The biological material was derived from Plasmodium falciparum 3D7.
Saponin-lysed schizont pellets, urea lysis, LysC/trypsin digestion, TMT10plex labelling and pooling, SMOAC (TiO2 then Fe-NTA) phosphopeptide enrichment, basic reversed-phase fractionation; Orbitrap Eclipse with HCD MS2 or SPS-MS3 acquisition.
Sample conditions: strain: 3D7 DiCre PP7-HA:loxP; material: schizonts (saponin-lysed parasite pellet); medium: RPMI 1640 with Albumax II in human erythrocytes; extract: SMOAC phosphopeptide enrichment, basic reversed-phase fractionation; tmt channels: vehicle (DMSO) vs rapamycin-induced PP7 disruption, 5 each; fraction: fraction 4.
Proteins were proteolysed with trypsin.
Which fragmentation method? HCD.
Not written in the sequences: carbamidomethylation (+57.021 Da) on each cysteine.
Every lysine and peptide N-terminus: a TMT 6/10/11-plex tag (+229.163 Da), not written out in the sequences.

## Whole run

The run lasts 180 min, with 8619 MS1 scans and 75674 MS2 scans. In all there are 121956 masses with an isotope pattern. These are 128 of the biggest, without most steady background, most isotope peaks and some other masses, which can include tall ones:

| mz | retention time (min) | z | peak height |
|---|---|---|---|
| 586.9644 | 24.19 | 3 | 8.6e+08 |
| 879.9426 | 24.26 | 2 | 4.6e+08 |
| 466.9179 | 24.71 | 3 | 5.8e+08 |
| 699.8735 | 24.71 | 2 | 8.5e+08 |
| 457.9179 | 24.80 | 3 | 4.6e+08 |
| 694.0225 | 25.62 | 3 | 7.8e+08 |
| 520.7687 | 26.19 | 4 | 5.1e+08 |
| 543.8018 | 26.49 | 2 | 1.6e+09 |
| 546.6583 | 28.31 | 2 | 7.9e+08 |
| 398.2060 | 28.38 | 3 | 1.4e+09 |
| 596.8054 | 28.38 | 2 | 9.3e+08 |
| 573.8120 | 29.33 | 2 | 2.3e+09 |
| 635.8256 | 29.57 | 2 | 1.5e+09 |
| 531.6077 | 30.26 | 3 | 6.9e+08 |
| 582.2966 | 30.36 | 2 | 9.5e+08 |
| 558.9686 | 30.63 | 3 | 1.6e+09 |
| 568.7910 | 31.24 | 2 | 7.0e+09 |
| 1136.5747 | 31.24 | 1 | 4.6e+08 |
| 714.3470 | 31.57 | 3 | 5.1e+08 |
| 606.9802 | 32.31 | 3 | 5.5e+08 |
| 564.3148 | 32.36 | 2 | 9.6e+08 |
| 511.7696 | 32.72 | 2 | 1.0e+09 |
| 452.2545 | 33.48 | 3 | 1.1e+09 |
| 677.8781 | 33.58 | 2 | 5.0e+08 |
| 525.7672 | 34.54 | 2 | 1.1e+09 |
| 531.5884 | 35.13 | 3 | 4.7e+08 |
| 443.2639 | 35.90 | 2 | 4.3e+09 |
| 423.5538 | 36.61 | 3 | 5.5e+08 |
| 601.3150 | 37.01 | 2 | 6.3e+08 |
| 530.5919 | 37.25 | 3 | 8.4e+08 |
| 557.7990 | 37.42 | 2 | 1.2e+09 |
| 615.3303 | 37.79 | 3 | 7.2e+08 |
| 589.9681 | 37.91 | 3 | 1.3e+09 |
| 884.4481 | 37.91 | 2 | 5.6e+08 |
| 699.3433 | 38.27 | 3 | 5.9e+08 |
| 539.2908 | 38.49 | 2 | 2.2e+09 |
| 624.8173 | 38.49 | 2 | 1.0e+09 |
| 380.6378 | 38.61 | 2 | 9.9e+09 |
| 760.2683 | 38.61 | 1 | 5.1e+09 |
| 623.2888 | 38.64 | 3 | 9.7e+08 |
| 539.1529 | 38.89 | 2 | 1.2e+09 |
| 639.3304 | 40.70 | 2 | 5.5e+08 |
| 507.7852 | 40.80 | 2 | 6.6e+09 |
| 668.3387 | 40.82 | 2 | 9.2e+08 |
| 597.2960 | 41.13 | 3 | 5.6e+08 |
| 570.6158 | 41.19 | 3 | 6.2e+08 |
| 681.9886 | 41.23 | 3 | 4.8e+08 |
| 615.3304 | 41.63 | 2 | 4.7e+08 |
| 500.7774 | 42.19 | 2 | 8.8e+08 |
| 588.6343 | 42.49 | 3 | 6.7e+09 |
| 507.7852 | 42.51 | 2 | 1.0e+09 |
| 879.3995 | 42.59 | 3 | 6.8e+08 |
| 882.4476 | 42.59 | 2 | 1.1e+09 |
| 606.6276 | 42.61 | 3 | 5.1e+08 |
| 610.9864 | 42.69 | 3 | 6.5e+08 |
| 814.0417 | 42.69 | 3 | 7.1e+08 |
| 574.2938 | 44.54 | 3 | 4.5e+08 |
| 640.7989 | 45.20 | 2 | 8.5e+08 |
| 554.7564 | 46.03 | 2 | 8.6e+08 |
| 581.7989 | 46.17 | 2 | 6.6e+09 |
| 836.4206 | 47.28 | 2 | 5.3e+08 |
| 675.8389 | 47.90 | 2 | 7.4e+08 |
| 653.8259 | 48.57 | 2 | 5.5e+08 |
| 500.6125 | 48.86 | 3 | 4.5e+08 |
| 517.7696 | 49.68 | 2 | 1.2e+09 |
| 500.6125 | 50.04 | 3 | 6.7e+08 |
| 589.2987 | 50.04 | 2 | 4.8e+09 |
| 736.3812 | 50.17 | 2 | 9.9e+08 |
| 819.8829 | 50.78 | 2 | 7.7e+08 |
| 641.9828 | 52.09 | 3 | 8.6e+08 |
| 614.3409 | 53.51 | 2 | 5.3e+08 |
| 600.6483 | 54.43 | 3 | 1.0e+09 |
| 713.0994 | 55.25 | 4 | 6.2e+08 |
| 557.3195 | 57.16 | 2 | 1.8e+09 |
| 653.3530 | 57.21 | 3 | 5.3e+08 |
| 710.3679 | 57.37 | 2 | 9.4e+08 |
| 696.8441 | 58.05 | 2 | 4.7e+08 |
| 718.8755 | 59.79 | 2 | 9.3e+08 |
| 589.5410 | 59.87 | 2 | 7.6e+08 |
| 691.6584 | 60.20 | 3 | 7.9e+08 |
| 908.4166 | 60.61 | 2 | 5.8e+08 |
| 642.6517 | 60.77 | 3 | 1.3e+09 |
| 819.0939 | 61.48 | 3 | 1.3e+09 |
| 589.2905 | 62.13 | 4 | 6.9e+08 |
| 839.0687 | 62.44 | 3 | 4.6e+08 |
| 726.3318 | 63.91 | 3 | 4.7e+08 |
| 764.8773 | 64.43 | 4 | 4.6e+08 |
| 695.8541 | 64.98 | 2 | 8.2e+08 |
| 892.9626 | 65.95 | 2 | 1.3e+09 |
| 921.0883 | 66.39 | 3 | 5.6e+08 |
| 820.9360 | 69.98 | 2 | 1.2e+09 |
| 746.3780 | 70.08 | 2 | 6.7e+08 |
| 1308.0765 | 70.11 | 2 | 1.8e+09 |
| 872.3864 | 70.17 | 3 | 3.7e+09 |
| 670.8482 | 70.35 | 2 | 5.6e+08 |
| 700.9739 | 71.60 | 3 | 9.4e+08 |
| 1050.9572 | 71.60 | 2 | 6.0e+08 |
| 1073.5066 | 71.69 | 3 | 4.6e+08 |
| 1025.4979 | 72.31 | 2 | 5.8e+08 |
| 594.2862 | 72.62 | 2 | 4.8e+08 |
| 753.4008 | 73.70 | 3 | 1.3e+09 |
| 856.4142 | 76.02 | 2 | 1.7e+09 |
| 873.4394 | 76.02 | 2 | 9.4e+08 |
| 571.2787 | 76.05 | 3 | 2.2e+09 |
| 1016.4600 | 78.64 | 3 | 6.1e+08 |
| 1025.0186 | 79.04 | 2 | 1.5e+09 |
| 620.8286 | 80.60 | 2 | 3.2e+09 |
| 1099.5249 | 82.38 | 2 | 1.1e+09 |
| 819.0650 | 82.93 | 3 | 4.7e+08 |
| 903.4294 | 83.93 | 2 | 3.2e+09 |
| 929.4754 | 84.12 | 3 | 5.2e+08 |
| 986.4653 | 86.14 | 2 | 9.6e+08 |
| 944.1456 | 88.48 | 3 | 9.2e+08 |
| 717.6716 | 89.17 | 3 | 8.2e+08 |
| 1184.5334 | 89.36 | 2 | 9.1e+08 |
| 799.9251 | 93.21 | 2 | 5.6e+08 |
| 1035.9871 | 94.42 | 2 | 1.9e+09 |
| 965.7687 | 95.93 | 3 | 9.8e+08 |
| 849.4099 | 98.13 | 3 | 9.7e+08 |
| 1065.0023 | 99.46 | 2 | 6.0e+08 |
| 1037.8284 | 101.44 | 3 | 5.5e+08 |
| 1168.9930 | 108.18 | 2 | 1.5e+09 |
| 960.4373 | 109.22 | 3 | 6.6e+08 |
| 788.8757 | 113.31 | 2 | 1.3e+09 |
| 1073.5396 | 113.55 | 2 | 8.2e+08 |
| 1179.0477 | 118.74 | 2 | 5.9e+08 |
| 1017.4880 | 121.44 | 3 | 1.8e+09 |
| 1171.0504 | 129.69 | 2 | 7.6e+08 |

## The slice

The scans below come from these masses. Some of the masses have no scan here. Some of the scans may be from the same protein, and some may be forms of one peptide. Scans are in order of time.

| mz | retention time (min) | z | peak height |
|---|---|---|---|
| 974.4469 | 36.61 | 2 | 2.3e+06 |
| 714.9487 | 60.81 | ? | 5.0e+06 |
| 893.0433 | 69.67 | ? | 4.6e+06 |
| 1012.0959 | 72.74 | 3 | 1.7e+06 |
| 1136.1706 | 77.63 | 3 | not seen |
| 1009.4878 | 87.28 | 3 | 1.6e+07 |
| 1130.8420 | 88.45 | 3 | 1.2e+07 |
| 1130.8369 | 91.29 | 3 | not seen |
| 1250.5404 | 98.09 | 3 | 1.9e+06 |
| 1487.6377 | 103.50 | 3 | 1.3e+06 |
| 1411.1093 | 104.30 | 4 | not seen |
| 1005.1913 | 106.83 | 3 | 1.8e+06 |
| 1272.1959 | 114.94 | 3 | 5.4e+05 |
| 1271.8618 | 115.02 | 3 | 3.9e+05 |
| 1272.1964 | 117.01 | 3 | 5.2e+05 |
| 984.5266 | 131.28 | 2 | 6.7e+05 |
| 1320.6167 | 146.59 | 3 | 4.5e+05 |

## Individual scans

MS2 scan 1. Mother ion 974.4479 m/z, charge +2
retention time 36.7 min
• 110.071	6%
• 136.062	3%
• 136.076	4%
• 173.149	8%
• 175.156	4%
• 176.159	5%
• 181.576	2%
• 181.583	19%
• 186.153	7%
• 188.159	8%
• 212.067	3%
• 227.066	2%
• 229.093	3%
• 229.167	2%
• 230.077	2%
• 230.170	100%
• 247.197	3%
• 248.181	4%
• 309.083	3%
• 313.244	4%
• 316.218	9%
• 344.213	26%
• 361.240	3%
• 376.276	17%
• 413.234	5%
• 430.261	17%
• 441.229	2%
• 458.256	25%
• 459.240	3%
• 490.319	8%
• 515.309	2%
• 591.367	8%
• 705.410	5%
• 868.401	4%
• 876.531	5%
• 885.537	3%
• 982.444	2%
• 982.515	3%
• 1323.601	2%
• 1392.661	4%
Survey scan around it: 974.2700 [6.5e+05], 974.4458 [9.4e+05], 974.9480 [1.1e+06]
Fragment annotation: immonium Y = 136.08; tag ion = 230.17; a1 = 316.22; b1 = 344.21; y1 = 376.28; a2 = 430.26; b2-NH3 = 441.23; b2 = 458.26; y2 = 490.32; y3 = 591.37; y4 = 705.41; b6-H3PO4 = 868.40; b7-H3PO4 = 982.44; y6 = 982.52; y10-H3PO4 = 1392.66
Hits: {"NNPS(ph)EDNYNTNK": 0.99}

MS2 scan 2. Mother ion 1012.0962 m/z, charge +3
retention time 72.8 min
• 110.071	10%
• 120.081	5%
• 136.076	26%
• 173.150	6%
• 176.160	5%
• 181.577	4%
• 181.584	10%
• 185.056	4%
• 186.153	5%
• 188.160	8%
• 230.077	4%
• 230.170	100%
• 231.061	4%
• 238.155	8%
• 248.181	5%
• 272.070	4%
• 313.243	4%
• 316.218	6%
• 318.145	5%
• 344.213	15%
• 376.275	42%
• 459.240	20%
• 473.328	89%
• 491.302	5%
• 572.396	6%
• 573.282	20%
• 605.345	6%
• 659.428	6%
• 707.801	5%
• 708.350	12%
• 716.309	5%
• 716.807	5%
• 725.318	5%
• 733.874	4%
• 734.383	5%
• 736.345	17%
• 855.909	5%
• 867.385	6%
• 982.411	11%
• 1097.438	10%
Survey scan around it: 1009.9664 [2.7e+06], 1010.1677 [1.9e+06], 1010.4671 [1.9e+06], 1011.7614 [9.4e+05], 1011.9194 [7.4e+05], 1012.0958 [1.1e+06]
Fragment annotation: immonium Y = 136.08; internal DN = 230.08; tag ion = 230.17; internal DD = 231.06; a1 = 316.22; b1 = 344.21; y1 = 376.28; b2 = 459.24; y2 = 473.33; y3 = 572.40; b3 = 573.28; y4 = 659.43; a4 = 708.35; b4 = 736.35; b5 = 867.39; b6 = 982.41; b7 = 1097.44
Hits: {"NDNYMDDNM(ox)S(ph)IDDNDNYSVPK picked at isotope +1": 0.50, "NDNYMDDNM(ox)SIDDNDNY(ph)SVPK picked at isotope +1": 0.30, "something else": 0.20}
The fragments leave the site open.

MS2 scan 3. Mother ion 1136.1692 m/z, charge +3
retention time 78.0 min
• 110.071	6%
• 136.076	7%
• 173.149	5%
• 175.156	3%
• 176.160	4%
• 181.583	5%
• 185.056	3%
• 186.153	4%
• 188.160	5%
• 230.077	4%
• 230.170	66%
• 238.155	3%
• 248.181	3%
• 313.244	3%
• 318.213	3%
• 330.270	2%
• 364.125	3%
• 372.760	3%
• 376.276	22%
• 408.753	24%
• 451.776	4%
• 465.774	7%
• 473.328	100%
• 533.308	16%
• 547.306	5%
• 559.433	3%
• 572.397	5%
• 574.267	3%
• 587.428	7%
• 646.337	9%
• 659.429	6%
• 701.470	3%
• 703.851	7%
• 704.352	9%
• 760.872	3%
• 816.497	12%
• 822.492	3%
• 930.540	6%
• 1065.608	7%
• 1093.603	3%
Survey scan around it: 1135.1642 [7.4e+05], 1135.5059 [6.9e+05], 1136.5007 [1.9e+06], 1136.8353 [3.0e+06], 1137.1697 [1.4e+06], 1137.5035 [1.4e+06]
Fragment annotation: immonium Y = 136.08; internal ND = 230.08; tag ion = 230.17; y1 = 376.28; b3++ = 408.75; b4++ = 465.77; y2 = 473.33; b5++ = 547.31; a1 = 559.43; y3 = 572.40; b1 = 587.43; y4 = 659.43; b2 = 701.47; b3 = 816.50; y5 = 822.49; b4 = 930.54; a5 = 1065.61; b5 = 1093.60
Hits: {"KNDNYM(ox)DDNM(ox)S(ph)IDDNDNYSVPK": 0.90}

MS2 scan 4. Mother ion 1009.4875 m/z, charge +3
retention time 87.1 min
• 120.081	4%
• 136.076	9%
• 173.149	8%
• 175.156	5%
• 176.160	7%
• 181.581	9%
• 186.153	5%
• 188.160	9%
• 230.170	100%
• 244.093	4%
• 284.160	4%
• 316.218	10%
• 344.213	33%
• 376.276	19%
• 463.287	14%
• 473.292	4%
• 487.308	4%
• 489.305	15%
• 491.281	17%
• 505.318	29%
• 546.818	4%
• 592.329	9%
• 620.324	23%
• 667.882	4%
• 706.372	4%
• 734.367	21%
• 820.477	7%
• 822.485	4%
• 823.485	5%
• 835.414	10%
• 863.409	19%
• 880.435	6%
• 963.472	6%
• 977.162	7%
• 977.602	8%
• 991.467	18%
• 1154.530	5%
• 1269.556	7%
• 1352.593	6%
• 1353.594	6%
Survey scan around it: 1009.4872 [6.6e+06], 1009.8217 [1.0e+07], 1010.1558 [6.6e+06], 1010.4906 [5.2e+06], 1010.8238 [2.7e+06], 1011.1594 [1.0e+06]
Fragment annotation: immonium F = 120.08; immonium Y = 136.08; tag ion = 230.17; internal EN = 244.09; a1 = 316.22; b1 = 344.21; y1 = 376.28; a2 = 463.29; internal DK = 473.29; y2-H2O = 487.31; y4++ = 489.31; b2 = 491.28; y2 = 505.32; y5++ = 546.82; a3 = 592.33; b3 = 620.32; y7++ = 667.88; a4 = 706.37; b4 = 734.37; a5 = 835.41; b5 = 863.41; a6 = 963.47; y4 = 977.60; b6 = 991.47; b7 = 1154.53; b8 = 1269.56; b9-H3PO4 = 1352.59; b9-H3PO4 M+1 = 1353.59
Hits: {"NFENEQYDT(ph)IELEDKDEK": 0.99}

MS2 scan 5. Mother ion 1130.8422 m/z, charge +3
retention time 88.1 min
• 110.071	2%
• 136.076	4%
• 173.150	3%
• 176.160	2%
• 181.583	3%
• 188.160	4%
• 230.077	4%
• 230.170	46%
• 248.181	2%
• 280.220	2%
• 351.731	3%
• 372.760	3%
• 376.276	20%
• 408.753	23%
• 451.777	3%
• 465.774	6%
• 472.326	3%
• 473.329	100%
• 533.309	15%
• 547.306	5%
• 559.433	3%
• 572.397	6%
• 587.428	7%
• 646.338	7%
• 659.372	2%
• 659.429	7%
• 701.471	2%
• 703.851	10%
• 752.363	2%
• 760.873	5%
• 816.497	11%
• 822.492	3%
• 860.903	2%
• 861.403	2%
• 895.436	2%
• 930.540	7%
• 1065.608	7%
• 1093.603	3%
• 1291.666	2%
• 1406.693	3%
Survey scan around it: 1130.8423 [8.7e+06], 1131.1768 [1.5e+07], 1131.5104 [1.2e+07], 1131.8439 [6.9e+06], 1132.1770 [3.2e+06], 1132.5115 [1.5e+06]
Relative to scan 3, the neutral mass is about 15.98 Da lighter. The peaks in common include scan 3's b4++, b5, b5++, y1, y2, y3, y4 and y5.
Fragment annotation: immonium Y = 136.08; internal ND = 230.08; tag ion = 230.17; y1 = 376.28; b3++ = 408.75; b4++ = 465.77; y2 = 473.33; b5++ = 547.31; a1 = 559.43; y3 = 572.40; b1 = 587.43; y4 = 659.43; b2 = 701.47; b3 = 816.50; y5 = 822.49; b4 = 930.54; a5 = 1065.61; b5 = 1093.60
Hits: {"KNDNYMDDNM(ox)S(ph)IDDNDNYSVPK": 0.55, "KNDNYM(ox)DDNMS(ph)IDDNDNYSVPK": 0.35}
The fragments leave the site open.

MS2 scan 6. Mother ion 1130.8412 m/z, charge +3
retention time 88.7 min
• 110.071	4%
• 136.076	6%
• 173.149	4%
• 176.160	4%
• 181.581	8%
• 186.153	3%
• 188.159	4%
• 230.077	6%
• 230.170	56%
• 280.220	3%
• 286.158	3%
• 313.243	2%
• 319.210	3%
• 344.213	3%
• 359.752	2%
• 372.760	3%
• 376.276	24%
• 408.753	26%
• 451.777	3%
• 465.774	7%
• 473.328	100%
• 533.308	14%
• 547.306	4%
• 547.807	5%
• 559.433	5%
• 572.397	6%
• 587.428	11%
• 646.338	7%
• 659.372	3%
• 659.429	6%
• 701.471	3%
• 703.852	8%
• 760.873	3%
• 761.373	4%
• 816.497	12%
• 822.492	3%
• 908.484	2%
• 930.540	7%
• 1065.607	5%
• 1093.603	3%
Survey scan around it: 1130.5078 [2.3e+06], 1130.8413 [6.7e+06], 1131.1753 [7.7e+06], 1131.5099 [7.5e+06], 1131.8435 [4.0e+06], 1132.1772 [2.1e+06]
Relative to scan 3, this peptide measures about 15.98 Da lighter. Recurring here: that scan's b4++, b5, b5++, y1, y2, y3, y4 and y5.
Fragment annotation: immonium Y = 136.08; internal ND = 230.08; tag ion = 230.17; y1 = 376.28; b3++ = 408.75; b4++ = 465.77; y2 = 473.33; b5++ = 547.31; b5++ M+1 = 547.81; a1 = 559.43; y3 = 572.40; b1 = 587.43; y4 = 659.43; b2 = 701.47; b3 = 816.50; y5 = 822.49; b4 = 930.54; a5 = 1065.61; b5 = 1093.60
Hits: {"KNDNYMDDNM(ox)S(ph)IDDNDNYSVPK": 0.50, "KNDNYM(ox)DDNMS(ph)IDDNDNYSVPK": 0.40}
The fragments leave the site open.

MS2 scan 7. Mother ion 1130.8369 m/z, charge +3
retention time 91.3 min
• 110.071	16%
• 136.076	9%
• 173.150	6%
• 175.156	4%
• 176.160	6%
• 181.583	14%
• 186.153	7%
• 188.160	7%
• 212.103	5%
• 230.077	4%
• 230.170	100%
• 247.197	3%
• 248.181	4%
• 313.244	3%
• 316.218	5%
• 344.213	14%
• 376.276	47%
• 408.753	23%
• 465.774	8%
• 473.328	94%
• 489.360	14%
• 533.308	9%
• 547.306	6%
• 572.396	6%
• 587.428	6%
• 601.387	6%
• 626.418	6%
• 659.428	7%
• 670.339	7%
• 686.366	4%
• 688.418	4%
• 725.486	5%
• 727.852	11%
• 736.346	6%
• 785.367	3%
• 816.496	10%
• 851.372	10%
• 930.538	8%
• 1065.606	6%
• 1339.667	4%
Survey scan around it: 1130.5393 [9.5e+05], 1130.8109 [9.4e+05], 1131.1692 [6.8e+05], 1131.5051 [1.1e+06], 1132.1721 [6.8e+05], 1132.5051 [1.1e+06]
Against scan 3, the neutral mass is about 16.00 Da lighter. Shared peaks include scan 3's b3++, b4, b4++, b5++, y1, y2, y3 and y4.
Fragment annotation: immonium Y = 136.08; internal ND = 230.08; tag ion = 230.17; y1 = 376.28; b3++ = 408.75; b4++ = 465.77; y2 = 473.33; b5++ = 547.31; y3 = 572.40; b1 = 587.43; y4 = 659.43; b7++ = 670.34; b8++ = 727.85; b3 = 816.50; b4 = 930.54; b7 = 1339.67
Hits: {"KNDNYMDDNM(ox)S(ph)IDDNDNYSVPK": 0.55, "KNDNYMDDNM(ox)SIDDNDNY(ph)SVPK": 0.30}
The fragments leave the site open.

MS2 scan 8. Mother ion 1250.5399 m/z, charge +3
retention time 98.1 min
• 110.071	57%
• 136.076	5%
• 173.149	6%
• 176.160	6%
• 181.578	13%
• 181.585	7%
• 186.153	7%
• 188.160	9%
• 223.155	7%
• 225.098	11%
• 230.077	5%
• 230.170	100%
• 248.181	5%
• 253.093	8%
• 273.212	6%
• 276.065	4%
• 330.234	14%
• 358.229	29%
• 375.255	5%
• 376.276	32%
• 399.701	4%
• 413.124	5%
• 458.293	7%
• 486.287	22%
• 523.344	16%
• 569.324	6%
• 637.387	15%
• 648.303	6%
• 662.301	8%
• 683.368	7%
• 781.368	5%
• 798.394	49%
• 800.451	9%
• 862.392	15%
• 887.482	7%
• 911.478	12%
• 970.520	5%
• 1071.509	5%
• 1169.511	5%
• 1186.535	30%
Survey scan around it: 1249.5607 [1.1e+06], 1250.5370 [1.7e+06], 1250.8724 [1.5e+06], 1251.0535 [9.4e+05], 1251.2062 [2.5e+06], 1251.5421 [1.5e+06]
Fragment annotation: immonium H = 110.07; immonium Y = 136.08; tag ion = 230.17; a1 = 330.23; b1 = 358.23; y1 = 376.28; internal CDH = 413.12; a2 = 458.29; b2 = 486.29; y2 = 523.34; b3-CH4SO = 569.32; y3 = 637.39; b4-CH4SO = 683.37; b5-CH4SO = 798.39; y4 = 800.45; b5 = 862.39; y5 = 887.48; b6-CH4SO = 911.48; y6-CH4SO = 970.52; b7-CH4SO = 1071.51; b8-CH4SO = 1186.54
Hits: {"QQM(ox)NDICDHINSDS(ph)FIEDNNM(ox)SYNFK": 0.45, "QQM(ox)NDICDHINS(ph)DSFIEDNNM(ox)SYNFK": 0.40, "something else": 0.15}
The fragments leave the site open.

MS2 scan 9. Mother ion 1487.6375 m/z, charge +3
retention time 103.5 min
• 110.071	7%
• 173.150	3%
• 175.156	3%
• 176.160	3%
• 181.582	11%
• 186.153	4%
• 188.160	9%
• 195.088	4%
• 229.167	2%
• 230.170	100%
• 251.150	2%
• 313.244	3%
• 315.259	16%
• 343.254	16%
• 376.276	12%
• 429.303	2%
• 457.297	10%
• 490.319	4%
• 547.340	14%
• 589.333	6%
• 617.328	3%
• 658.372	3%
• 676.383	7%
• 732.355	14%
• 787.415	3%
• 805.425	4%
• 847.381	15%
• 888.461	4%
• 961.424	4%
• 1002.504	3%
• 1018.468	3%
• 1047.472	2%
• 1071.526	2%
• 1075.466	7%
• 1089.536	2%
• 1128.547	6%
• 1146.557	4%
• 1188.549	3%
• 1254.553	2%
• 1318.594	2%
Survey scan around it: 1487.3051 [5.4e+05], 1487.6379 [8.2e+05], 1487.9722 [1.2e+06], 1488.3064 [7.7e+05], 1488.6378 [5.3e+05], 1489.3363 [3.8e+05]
Fragment annotation: no ion series assigned
Hits: not identified

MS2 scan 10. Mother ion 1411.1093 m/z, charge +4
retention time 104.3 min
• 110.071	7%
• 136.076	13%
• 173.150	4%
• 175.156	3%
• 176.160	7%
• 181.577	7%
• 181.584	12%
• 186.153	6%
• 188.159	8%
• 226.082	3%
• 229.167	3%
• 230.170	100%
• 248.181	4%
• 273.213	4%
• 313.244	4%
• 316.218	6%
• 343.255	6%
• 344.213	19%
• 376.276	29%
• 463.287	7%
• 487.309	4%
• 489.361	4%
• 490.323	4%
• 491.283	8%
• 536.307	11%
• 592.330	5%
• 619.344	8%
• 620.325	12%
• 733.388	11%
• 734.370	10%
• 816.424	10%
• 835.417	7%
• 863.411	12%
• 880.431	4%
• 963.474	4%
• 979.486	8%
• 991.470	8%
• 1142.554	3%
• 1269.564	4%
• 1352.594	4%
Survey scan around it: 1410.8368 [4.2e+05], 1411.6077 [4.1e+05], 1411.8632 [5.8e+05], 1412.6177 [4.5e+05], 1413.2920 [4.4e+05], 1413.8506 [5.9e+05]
Fragment annotation: immonium Y = 136.08; tag ion = 230.17; a1 = 316.22; b1 = 344.21; y1 = 376.28; a2 = 463.29; b2 = 491.28; y2 = 536.31; a3 = 592.33; y3-CH4SO = 619.34; b3 = 620.33; y4-CH4SO = 733.39; b4 = 734.37; a5 = 835.42; b5 = 863.41; a6 = 963.47; b6 = 991.47; b8 = 1269.56; b9-H3PO4 = 1352.59
Hits: {"NFENEQYDT(ph)IELEDKDEKAENEEDEEEECYYM(ox)NM(ox)CK": 0.35, "NFENEQYDTIELEDKDEKAENEEDEEEECY(ph)YM(ox)NM(ox)CK": 0.25, "NFENEQYDTIELEDKDEKAENEEDEEEECYY(ph)M(ox)NM(ox)CK": 0.25}
The fragments leave the site open.

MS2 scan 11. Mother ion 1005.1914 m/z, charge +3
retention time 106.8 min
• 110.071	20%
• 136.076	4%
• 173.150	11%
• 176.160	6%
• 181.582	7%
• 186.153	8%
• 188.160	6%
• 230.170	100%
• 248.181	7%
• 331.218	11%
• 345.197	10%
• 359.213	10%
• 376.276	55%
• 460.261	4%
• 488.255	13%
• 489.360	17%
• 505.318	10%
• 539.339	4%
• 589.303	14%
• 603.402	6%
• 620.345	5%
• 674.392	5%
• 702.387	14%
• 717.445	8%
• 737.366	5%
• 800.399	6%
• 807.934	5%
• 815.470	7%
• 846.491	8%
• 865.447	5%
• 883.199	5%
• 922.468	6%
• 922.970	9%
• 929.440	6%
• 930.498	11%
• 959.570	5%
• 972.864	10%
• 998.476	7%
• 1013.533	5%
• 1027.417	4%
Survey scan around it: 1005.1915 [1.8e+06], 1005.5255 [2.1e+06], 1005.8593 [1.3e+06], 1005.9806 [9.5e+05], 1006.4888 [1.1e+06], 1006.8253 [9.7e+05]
Fragment annotation: tag ion = 230.17; a1 = 331.22; b1 = 359.21; y1 = 376.28; a2 = 460.26; b2 = 488.26; y2 = 489.36; b3 = 589.30; y3 = 603.40; a4 = 674.39; b4 = 702.39; y4 = 717.45; b10-H3PO4++ = 807.93; b5 = 815.47; y5 = 846.49; b11-H3PO4++ = 865.45; b12-H3PO4++ = 922.47; b12-H3PO4++ M+1 = 922.97; b6 = 930.50; y6 = 959.57; b7-H3PO4 = 1013.53
Hits: {"EETLIDT(ph)KEDDNLIENNIK": 0.99}

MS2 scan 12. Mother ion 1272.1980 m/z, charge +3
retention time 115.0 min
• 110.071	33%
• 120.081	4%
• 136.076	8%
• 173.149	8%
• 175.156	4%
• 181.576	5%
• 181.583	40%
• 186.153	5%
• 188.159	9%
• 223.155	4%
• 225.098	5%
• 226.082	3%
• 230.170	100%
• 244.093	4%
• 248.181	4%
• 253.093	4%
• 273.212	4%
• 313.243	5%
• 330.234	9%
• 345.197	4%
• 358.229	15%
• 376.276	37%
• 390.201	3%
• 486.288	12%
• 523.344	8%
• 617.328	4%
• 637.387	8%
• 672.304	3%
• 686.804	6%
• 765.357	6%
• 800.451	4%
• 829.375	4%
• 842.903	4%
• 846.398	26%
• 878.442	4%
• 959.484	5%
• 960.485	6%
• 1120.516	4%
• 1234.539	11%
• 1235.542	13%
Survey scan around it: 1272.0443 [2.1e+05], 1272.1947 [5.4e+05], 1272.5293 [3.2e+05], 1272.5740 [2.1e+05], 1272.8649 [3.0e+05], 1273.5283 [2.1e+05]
Fragment annotation: immonium H = 110.07; immonium F = 120.08; immonium Y = 136.08; internal DH-CO = 225.10; tag ion = 230.17; internal DH = 253.09; a1 = 330.23; b1 = 358.23; y1 = 376.28; internal FIE = 390.20; b2 = 486.29; y2 = 523.34; b3 = 617.33; y3 = 637.39; y4 = 800.45; b5-NH3 = 829.38; b5 = 846.40; b6 = 959.48; b6 M+1 = 960.49; b8 = 1234.54; b8 M+1 = 1235.54
Hits: {"QQMNDICDHINSDS(ph)FIEDNNM(ox)S(ph)YNFK picked at isotope +1": 0.30, "QQMNDICDHINS(ph)DSFIEDNNM(ox)S(ph)YNFK picked at isotope +1": 0.25, "QQMNDICDHINS(ph)DS(ph)FIEDNNM(ox)SYNFK picked at isotope +1": 0.25, "something else": 0.20}
The fragments leave the site open.

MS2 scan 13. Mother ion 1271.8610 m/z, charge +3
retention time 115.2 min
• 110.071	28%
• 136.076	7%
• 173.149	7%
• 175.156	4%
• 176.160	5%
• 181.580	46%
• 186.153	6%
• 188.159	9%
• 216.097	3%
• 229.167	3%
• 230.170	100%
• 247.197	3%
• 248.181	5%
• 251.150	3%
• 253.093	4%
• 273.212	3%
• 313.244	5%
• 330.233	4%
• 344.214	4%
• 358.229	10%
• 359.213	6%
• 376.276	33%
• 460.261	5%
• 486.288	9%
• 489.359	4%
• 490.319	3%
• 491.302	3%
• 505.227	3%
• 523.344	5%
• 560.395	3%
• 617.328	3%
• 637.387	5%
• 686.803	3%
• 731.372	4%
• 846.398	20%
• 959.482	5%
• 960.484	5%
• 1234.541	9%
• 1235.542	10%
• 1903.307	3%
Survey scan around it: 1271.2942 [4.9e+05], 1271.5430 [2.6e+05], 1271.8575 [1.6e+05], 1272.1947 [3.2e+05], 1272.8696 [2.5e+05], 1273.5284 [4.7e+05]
Fragment annotation: immonium H = 110.07; immonium Y = 136.08; tag ion = 230.17; a1 = 330.23; b1 = 358.23; y1 = 376.28; b2 = 486.29; internal FIED = 505.23; y2 = 523.34; b3 = 617.33; y3 = 637.39; b4 = 731.37; b5 = 846.40; b6 = 959.48; b6 M+1 = 960.48; b8 = 1234.54; b8 M+1 = 1235.54
Hits: {"QQMNDICDHINSDS(ph)FIEDNNM(ox)S(ph)YNFK": 0.20, "QQMNDICDHINS(ph)DSFIEDNNM(ox)S(ph)YNFK": 0.20, "QQMNDICDHINS(ph)DS(ph)FIEDNNM(ox)SYNFK": 0.15, "QQMNDICDHINSDSFIEDNNM(ox)S(ph)Y(ph)NFK": 0.15, "something else": 0.30}
The fragments leave the site open.

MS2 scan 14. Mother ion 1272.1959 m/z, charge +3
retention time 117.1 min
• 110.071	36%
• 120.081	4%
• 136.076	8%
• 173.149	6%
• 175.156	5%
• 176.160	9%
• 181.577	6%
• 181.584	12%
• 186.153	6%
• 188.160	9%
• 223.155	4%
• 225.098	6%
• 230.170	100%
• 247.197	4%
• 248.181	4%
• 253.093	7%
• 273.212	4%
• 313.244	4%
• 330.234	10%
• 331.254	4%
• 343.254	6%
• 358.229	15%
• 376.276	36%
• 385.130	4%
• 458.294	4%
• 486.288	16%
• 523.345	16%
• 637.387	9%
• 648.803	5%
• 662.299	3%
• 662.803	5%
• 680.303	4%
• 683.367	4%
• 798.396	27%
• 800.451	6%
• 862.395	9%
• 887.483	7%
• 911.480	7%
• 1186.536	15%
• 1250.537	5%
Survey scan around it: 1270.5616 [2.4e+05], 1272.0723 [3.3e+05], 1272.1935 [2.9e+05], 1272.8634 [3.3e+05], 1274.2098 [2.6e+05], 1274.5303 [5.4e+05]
Fragment annotation: immonium H = 110.07; immonium F = 120.08; immonium Y = 136.08; internal DH-CO = 225.10; tag ion = 230.17; internal DH = 253.09; a1 = 330.23; b1 = 358.23; y1 = 376.28; a2 = 458.29; b2 = 486.29; y2 = 523.35; y3 = 637.39; b4-CH4SO = 683.37; b5-CH4SO = 798.40; y4 = 800.45; b5 = 862.40; y5 = 887.48; b6-CH4SO = 911.48; b8-CH4SO = 1186.54; b8 = 1250.54
Hits: {"QQM(ox)NDICDHINS(ph)DS(ph)FIEDNNMSYNFK picked at isotope +1": 0.80, "something else": 0.20}

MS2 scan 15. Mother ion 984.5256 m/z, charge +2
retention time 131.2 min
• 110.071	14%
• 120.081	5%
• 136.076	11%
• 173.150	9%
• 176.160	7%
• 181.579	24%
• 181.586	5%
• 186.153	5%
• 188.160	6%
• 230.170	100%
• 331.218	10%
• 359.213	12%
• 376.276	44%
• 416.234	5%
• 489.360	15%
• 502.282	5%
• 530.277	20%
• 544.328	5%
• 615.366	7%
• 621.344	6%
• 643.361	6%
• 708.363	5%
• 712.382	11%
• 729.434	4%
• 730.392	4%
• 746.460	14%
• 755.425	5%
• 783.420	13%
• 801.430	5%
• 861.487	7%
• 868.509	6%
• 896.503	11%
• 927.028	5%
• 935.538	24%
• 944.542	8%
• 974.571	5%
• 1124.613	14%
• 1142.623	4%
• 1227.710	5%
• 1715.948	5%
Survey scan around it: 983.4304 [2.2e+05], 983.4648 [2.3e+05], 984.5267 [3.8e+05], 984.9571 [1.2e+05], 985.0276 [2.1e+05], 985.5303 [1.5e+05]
Fragment annotation: tag ion = 230.17; a1 = 331.22; b1 = 359.21; y1 = 376.28; b2 = 416.23; y2 = 489.36; a3 = 502.28; b3 = 530.28; y7++ = 544.33; a4 = 615.37; b4 = 643.36; b5-H3PO4 = 712.38; y4-NH3 = 729.43; y4 = 746.46; b6-H3PO4 = 783.42; y5 = 861.49; b7-H3PO4 = 896.50; prec-H3PO4++ = 935.54; y6 = 974.57; b9-H3PO4 = 1124.61; y9-H3PO4 = 1227.71
Hits: {"EGNLS(ph)AIIDQEIK": 0.99}

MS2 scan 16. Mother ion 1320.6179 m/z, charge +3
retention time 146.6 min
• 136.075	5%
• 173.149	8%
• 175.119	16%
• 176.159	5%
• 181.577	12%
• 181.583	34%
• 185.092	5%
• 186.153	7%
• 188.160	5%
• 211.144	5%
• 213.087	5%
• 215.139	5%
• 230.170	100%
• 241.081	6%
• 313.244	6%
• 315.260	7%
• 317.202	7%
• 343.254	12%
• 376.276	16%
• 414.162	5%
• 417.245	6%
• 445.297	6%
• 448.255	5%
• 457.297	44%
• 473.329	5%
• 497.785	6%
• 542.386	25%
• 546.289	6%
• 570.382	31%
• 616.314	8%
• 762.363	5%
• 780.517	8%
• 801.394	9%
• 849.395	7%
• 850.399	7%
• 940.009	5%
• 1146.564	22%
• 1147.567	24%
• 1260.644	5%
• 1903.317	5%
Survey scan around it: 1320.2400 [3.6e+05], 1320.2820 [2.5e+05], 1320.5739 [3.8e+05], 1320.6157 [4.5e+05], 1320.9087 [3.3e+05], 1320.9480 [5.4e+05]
Fragment annotation: y1 = 175.12; tag ion = 230.17; a1 = 315.26; b1 = 343.25; y3 = 417.25; b2 = 457.30; a3 = 542.39; y4 = 546.29; b3 = 570.38; y6 = 762.36; b5 = 780.52; y7 = 849.40; y7 M+1 = 850.40; y10 = 1146.56; y10 M+1 = 1147.57
Hits: {"INIPIFNS(ph)QTNTEEDTNNSEELPSLSSEEIER picked at isotope +1": 0.30, "INIPIFNSQTNTEEDTNNS(ph)EELPSLSSEEIER picked at isotope +1": 0.20, "INIPIFNSQTNTEEDT(ph)NNSEELPSLSSEEIER picked at isotope +1": 0.15, "INIPIFNSQTNT(ph)EEDTNNSEELPSLSSEEIER picked at isotope +1": 0.15, "something else": 0.20}
The fragments leave the site open.

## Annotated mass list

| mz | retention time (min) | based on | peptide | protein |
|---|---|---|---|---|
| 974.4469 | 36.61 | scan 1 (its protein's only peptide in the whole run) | NNPS(ph)EDNYNTNK | Partial CSTF domain-containing protein, putative (Q8IJB9) (rests on one peptide) |
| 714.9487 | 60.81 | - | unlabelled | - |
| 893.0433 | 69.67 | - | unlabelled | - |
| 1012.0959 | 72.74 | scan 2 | NDNYMDDNM(ox)S(ph)IDDNDNYSVPK picked at isotope +1 (site uncertain) | RNA-binding protein, putative (C6KSP9) |
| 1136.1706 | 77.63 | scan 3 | KNDNYM(ox)DDNM(ox)S(ph)IDDNDNYSVPK | RNA-binding protein, putative (C6KSP9) |
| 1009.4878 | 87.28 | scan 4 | NFENEQYDT(ph)IELEDKDEK | Non-canonical E2 ubiquitin-conjugating enzyme C-terminal domain-containing protein (C0H4U0) |
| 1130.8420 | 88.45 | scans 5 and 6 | KNDNYMDDNM(ox)S(ph)IDDNDNYSVPK (site uncertain) | RNA-binding protein, putative (C6KSP9) |
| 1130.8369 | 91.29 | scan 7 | KNDNYMDDNM(ox)S(ph)IDDNDNYSVPK (site uncertain) | RNA-binding protein, putative (C6KSP9) |
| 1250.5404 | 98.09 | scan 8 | QQM(ox)NDICDHINSDS(ph)FIEDNNM(ox)SYNFK (site uncertain) | Phosphopantetheine adenylyltransferase, putative (Q8IC23) |
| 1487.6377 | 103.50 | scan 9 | unlabelled | - |
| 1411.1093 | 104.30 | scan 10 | NFENEQYDT(ph)IELEDKDEKAENEEDEEEECYYM(ox)NM(ox)CK (site uncertain) | Non-canonical E2 ubiquitin-conjugating enzyme C-terminal domain-containing protein (C0H4U0) |
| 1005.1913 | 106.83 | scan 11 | EETLIDT(ph)KEDDNLIENNIK | Non-canonical E2 ubiquitin-conjugating enzyme C-terminal domain-containing protein (C0H4U0) |
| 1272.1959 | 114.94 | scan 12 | QQMNDICDHINSDS(ph)FIEDNNM(ox)S(ph)YNFK picked at isotope +1 (site uncertain) | Phosphopantetheine adenylyltransferase, putative (Q8IC23) |
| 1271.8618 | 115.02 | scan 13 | QQMNDICDHINSDS(ph)FIEDNNM(ox)S(ph)YNFK (only a guess) | Phosphopantetheine adenylyltransferase, putative (Q8IC23), if the peptide is right |
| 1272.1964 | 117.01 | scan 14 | QQM(ox)NDICDHINS(ph)DS(ph)FIEDNNMSYNFK picked at isotope +1 (uncertain) | Phosphopantetheine adenylyltransferase, putative (Q8IC23), if the peptide is right |
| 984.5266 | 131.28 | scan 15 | EGNLS(ph)AIIDQEIK | Non-canonical E2 ubiquitin-conjugating enzyme C-terminal domain-containing protein (C0H4U0) |
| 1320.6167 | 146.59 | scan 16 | INIPIFNS(ph)QTNTEEDTNNSEELPSLSSEEIER picked at isotope +1 (only a guess) | Non-canonical E2 ubiquitin-conjugating enzyme C-terminal domain-containing protein (C0H4U0), if the peptide is right |

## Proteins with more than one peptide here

- Scans 2, 3, 5, 6 and 7: 2 peptides of RNA-binding protein, putative (PF3D7_0605100, C6KSP9). These scans cover residues 344-365 of its 755 residues.
- Scans 4, 10, 11 and 15: 4 peptides of Non-canonical E2 ubiquitin-conjugating enzyme C-terminal domain-containing protein (PF3D7_0811400, C0H4U0). These scans cover residues 15-33, 64-76 and 85-120 of its 608 residues. Scan 16 may belong here too.